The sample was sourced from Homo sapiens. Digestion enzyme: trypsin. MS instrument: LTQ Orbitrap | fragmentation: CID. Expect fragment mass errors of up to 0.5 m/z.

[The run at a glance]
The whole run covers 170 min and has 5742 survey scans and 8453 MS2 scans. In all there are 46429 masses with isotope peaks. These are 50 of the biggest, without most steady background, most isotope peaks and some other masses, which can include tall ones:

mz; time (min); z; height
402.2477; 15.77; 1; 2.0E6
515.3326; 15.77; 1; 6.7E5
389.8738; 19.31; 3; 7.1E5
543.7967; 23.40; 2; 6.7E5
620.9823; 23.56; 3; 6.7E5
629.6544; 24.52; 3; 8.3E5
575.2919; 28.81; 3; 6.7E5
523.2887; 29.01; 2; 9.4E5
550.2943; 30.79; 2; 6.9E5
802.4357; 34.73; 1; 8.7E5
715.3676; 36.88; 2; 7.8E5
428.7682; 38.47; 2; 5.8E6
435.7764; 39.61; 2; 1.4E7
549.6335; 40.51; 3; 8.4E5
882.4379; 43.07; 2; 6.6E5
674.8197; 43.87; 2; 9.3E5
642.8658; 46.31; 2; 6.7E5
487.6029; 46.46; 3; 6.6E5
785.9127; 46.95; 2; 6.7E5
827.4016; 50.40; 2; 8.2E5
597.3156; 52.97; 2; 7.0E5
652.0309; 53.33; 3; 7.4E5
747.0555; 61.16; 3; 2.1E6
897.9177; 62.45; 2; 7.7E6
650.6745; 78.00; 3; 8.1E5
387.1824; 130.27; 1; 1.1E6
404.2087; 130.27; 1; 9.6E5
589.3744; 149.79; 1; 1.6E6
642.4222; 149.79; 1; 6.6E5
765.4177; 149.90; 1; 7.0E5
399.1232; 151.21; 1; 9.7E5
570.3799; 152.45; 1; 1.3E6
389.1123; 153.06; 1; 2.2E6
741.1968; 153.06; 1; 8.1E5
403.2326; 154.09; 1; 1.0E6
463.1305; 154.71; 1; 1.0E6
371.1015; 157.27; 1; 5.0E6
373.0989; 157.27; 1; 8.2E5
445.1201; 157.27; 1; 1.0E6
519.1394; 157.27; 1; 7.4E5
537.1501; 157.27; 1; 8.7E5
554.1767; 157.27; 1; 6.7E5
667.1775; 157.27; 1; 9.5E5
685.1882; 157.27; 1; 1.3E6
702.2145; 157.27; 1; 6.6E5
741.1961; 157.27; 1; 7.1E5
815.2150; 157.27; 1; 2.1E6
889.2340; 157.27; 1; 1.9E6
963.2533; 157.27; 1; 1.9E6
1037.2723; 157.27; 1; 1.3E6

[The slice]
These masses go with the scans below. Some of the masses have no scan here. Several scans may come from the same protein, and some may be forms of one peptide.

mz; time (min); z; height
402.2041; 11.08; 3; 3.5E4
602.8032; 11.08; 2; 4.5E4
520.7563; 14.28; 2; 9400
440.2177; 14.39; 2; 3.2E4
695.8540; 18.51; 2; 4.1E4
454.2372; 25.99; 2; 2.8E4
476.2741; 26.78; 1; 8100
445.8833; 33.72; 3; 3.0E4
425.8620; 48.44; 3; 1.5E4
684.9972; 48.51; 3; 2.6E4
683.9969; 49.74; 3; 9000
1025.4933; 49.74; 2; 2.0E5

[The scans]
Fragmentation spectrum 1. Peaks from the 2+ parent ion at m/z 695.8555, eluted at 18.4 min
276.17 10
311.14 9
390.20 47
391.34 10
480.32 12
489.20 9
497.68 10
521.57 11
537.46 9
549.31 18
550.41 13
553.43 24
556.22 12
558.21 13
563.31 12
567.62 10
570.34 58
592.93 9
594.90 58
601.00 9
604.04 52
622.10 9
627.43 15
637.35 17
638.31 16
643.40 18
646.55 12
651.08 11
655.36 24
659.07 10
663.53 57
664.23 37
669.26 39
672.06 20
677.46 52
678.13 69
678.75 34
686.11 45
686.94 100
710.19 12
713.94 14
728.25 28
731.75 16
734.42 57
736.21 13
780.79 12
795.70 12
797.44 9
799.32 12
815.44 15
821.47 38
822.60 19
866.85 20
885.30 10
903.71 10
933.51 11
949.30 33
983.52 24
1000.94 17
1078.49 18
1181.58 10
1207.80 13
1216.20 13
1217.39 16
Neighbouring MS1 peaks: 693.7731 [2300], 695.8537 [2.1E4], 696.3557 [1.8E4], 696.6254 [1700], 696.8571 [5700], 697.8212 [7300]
Peak identities:
y2 +TR 276.17
y3 +N 390.20
y4 +V 489.20
y6 +SS 663.53
y7 +A 734.42
y8 +S 821.47
y9 +Q 949.30
y10 +E 1078.49
y11^2 +Q 604.04
b5 570.34
b7 +SA 728.25
b8 +S 815.44
b8-H2O 797.44
b10-H2O 983.52
parent-H2O^2 686.94
y3 M+1 391.34
y8 M+1 822.60
Peptide call: LAQEQSASSVNTR
How sure: confident, 99%
Other contenders: -

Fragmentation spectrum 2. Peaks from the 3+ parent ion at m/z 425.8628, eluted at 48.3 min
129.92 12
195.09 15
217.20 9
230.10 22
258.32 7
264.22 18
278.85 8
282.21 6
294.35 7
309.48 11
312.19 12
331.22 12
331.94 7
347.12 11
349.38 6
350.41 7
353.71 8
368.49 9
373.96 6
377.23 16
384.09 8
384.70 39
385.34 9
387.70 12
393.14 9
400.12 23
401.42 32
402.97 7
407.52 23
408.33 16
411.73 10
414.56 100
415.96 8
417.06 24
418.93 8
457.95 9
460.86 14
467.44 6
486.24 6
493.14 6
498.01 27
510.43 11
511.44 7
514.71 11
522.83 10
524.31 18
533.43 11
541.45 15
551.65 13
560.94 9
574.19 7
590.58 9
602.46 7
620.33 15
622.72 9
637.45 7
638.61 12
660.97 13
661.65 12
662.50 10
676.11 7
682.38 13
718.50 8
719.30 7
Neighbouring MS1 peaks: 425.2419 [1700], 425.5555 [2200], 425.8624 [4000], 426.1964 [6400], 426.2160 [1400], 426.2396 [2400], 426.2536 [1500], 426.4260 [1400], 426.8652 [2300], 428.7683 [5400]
Peak identities:
y2 +HR 312.19
y4 +DF 574.19
y5^2 +S 331.22
y7^2 +FW 498.01
y8^2 +S 541.45
b2 +GH 195.09
b3 +S 282.21
Peptide call: GHSFWSDFHR
How sure: confident, 99%
Other contenders: -

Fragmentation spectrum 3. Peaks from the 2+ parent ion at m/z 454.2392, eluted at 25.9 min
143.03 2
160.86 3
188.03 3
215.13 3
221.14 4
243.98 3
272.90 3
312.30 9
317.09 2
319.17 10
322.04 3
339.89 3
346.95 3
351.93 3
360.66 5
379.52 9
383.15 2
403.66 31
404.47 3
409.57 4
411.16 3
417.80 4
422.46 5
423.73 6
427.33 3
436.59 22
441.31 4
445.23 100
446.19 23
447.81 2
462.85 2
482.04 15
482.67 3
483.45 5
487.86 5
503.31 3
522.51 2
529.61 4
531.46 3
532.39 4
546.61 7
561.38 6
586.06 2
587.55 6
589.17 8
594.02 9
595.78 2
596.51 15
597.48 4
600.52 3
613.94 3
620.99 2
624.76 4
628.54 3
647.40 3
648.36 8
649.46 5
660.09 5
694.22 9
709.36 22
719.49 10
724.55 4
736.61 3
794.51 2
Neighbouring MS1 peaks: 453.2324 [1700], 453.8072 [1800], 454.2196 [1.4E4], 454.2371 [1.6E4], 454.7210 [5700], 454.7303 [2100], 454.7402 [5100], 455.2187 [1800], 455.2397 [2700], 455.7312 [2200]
Peak identities:
y3 +GSR 319.17
y4 +Y 482.04
y5 +N 596.51
y6 +L 709.36
y7^2 +P 403.66
b3 +TPL 312.30
b5 +NY 589.17
parent-H2O^2 445.23
y5 M+1 597.48
Peptide call: TPLNYGSR
How sure: confident, 99%
Other contenders: -

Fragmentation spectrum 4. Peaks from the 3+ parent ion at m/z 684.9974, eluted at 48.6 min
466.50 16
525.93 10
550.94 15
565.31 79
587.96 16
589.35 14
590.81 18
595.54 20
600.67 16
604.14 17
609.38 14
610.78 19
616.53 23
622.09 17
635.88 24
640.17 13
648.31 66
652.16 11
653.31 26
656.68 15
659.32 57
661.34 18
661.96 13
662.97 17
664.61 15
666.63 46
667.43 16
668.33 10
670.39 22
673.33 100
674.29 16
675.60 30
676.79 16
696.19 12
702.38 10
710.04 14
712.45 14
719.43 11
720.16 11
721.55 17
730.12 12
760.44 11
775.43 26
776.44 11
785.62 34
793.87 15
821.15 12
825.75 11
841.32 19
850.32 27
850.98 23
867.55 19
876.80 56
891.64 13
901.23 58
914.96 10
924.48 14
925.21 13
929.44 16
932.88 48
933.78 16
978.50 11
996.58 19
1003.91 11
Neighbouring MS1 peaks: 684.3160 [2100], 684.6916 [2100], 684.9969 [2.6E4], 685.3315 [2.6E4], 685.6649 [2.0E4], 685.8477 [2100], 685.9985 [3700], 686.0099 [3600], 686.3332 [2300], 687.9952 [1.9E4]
Peak identities:
y6 696.19
y9 +GNE 996.58
y11^2 +SH 610.78
y13^2 +VV 710.04
y14^2 +M 775.43
y16^2 +DS 876.80
y17^2 +L 932.88
b14^2 730.12
b15^2 +Q 793.87
b17^2 +LT 901.23
Peptide call: STLDSMVVSHGNETQLTPH
How sure: confident, 99%
Other contenders: -

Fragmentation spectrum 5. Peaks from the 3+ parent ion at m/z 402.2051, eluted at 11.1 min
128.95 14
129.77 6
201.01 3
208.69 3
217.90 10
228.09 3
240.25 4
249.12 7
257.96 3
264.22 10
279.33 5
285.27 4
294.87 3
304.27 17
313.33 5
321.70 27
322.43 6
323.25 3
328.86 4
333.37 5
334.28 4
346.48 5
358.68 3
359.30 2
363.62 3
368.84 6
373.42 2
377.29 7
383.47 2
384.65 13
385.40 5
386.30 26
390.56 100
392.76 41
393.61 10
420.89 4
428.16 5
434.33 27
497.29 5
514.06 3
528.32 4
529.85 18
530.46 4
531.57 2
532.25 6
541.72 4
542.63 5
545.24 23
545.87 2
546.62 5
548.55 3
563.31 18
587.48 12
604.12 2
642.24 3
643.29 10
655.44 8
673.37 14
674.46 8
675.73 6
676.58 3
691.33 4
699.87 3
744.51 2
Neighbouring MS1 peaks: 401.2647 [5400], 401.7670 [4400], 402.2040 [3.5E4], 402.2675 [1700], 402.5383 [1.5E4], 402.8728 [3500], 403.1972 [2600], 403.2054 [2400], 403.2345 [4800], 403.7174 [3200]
Peak identities:
y3 +ASR 333.37
y4 +T 434.33
y4^2 217.90
y5 +E 563.31
y6 +Q 691.33
b6^2 321.70
y6-H2O 673.37
y10-H2O^2 529.85
b4 or b7^2 386.30
y6-H2O M+1 674.46
Peptide call: KAGEQQETASR
How sure: confident, 99%
Other contenders: -

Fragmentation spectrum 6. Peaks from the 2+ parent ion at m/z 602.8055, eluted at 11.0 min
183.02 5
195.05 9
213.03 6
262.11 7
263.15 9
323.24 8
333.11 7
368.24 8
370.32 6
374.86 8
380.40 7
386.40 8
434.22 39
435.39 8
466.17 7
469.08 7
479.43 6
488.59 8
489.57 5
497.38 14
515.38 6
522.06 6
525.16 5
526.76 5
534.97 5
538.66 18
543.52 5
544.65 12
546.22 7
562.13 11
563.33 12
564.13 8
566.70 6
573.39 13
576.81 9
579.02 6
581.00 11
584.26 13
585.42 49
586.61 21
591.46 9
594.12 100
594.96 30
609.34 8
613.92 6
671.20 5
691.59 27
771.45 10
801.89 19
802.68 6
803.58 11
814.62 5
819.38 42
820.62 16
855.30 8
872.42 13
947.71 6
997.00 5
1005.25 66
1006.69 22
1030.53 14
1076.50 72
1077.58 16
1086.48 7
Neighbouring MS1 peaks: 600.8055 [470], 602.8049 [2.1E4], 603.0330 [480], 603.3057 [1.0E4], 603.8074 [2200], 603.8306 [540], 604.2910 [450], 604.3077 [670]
Same neutral mass as scan 5, at another charge and at about the same time. Recurring here: that scan's y3, y4 and y5.
Peak identities:
y2 +SR 262.11
y3 +A 333.11
y4 +T 434.22
y5 +E 563.33
y7 +QQ 819.38
y10 +AGE 1076.50
b7 771.45
b8 +T 872.42
b10 +AS 1030.53
y5-NH3 546.22
b2-NH3 183.02
b4-H2O 368.24
b8-NH3 855.30
b7^2 or b4 386.40
parent-H2O^2 594.12
y4 M+1 435.39
y10 M+1 1077.58
Peptide call: KAGEQQETASR
How sure: confident, 99%
Other contenders: -

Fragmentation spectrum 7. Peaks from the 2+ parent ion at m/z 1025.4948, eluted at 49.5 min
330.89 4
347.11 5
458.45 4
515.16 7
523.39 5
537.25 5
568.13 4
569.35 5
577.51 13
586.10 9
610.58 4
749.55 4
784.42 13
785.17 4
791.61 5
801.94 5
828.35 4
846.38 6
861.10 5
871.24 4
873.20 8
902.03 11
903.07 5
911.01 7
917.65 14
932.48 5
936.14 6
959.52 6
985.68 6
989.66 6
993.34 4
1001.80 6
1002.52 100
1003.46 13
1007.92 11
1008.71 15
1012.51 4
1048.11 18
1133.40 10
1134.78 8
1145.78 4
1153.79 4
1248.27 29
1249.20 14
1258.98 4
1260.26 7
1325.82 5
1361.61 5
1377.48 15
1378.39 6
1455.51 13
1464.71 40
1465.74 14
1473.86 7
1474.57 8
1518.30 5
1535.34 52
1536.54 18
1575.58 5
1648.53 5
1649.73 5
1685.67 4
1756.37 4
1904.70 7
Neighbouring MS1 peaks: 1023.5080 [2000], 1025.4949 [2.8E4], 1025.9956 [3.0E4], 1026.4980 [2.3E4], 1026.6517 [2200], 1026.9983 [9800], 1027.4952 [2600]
Peak identities:
y3 +AEK 347.11
y9 1002.52
y10 +M 1133.40
y11 +D 1248.27
y12 +E 1377.48
y13 +S 1464.71
y14 +A 1535.34
y15 +I 1648.53
y17^2 +TA 911.01
b3 +TQT 330.89
b5 +AI 515.16
b6 +A 586.10
b10 1048.11
y17-H2O^2 902.03
b6-H2O 568.13
b6-NH3 569.35
b8-H2O 784.42
b14-H2O 1455.51
b16-H2O 1685.67
y9 M+1 1003.46
y11 M+1 1249.20
y12 M+1 1378.39
y13 M+1 1465.74
y14 M+1 1536.54
y15 M+1 1649.73
Peptide call: TQTAIASEDMPNTLTEAEK
How sure: confident, 99%
Other contenders: -

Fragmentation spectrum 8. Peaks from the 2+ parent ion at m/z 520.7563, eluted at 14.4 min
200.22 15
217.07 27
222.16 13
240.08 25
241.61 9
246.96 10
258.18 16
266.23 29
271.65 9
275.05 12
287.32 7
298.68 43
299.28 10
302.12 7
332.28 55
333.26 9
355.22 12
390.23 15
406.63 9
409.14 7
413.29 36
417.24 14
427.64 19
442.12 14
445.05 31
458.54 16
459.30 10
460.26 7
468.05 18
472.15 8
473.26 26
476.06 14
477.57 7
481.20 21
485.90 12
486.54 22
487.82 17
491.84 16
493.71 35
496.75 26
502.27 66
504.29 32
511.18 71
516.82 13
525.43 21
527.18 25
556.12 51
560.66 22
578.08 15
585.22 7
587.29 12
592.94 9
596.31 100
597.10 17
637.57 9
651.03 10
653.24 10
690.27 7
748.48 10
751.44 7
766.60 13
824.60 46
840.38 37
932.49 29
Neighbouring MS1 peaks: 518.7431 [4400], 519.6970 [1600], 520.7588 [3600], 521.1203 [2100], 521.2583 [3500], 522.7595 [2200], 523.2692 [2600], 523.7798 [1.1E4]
Peak identities:
y2 +QK 275.05
y5 +PSH 596.31
y5^2 298.68
y6^2 +L 355.22
y7 +D 824.60
y8^2 +E 477.57
b2 +SE 217.07
b3 +D 332.28
b4 +L 445.05
y2-NH3 258.18
Peptide call: SEDLPSHQK
How sure: confident, 98%
Other contenders: -

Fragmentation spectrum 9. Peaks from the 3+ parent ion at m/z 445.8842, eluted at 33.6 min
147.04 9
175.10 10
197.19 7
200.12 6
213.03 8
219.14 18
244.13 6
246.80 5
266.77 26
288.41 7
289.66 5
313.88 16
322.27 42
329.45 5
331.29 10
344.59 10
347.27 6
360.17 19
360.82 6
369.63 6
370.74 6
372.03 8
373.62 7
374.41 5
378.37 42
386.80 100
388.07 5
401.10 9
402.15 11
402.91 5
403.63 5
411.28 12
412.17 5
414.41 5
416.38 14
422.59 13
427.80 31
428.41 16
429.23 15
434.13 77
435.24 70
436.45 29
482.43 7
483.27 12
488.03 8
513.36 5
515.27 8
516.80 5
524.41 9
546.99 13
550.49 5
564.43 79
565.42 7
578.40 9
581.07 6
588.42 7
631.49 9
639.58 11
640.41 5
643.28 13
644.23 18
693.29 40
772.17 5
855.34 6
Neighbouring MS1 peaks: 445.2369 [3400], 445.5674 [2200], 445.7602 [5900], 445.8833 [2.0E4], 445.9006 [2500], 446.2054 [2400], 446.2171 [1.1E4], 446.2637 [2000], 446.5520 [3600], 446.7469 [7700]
Peak identities:
y1 +R 175.10
y3 +FL 435.24
y4 +E 564.43
y5 +E 693.29
y5^2 347.27
y6^2 +Q 411.28
b3 +DRE 401.10
b4 +N 515.27
b5 +Q 643.28
b5^2 322.27
b6 +E 772.17
b6^2 386.80
a2 244.13
y4 M+1 565.42
Peptide call: DRENQEEFLR
How sure: confident, 99%
Other contenders: -

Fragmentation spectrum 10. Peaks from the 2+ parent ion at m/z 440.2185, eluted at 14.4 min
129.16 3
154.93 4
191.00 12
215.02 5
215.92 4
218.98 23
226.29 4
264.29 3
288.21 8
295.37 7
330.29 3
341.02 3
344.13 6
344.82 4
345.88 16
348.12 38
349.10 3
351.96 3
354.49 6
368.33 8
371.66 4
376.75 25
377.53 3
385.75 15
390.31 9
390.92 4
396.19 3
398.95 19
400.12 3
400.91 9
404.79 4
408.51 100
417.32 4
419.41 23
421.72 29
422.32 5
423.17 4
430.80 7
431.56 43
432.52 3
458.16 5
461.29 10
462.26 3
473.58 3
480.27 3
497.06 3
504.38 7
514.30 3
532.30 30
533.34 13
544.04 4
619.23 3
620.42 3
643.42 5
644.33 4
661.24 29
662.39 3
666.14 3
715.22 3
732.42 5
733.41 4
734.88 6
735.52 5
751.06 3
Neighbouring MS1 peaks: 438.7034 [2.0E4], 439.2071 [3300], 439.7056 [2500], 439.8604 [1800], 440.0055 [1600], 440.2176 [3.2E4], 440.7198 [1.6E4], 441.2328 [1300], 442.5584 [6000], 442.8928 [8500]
Peak identities:
y4 419.41
y5 +L 532.30
y6 +E 661.24
y7 +A 732.42
b2 +M[+15.9949]A 218.98
b4 +EL 461.29
b6 +AS 619.23
y6-H2O 643.42
a2 191.00
b3 or y3 348.12
parent-H2O^2 431.56
b4 M+1 462.26
y5 M+1 533.34
y6 M+1 662.39
Peptide call: M[+15.9949]AELASNK
How sure: confident, 99%
Other contenders: -

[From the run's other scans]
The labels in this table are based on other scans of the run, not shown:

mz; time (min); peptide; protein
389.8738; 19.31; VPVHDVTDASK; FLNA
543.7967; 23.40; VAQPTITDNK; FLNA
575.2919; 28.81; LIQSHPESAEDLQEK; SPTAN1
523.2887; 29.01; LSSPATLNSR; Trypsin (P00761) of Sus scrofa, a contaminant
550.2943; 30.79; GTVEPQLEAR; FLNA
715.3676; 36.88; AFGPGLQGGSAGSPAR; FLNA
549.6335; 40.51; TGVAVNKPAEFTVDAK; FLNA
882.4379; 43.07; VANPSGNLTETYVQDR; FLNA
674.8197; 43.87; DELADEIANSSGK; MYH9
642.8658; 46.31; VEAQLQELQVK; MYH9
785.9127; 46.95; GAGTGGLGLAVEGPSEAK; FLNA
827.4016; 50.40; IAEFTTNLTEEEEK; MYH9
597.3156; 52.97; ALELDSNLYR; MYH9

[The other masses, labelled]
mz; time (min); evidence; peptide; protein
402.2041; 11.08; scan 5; KAGEQQETASR; NUMA1
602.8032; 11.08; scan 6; KAGEQQETASR; NUMA1
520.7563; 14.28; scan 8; SEDLPSHQK; LMTK2
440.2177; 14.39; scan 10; M[+15.9949]AELASNK; SPTBN1
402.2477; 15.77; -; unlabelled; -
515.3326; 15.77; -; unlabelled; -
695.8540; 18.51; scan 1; LAQEQSASSVNTR; EXPH5
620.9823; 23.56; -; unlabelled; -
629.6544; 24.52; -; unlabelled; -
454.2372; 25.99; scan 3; TPLNYGSR; EXPH5
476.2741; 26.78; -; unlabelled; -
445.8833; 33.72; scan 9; DRENQEEFLR; EXPH5
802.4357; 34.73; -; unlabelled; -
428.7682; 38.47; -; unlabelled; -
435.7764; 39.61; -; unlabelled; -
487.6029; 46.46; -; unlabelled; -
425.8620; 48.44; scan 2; GHSFWSDFHR; EXPH5
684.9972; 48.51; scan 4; STLDSMVVSHGNETQLTPH; EXPH5
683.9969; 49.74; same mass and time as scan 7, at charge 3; TQTAIASEDMPNTLTEAEK; SPTBN1
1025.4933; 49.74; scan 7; TQTAIASEDMPNTLTEAEK; SPTBN1
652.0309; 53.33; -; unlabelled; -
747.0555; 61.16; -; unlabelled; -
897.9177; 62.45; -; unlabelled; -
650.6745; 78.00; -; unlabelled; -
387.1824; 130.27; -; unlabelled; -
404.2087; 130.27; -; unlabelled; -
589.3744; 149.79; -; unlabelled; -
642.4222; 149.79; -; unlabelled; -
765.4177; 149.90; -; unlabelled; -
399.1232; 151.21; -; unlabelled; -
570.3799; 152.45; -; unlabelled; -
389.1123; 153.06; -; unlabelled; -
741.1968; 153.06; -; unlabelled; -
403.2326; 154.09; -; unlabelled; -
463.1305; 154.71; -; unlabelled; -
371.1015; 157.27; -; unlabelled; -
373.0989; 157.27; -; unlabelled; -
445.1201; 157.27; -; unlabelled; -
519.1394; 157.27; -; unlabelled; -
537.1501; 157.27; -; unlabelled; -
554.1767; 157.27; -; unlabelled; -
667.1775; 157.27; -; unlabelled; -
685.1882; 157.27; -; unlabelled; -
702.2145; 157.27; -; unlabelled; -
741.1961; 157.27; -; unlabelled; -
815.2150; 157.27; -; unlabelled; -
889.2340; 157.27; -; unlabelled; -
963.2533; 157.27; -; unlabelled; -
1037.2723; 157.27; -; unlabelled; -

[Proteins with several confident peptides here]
- Scans 1, 2, 3, 4 and 9: 5 peptides of Exophilin-5 (EXPH5, Q8NEV8). These scans cover residues 219-239, 381-390, 486-495 and 558-576 of its 1989 residues.
- Scans 7 and 10: 2 peptides of Spectrin beta chain, non-erythrocytic 1 (SPTBN1, Q01082). These scans cover residues 1081-1099 and 1320-1327 of its 2364 residues.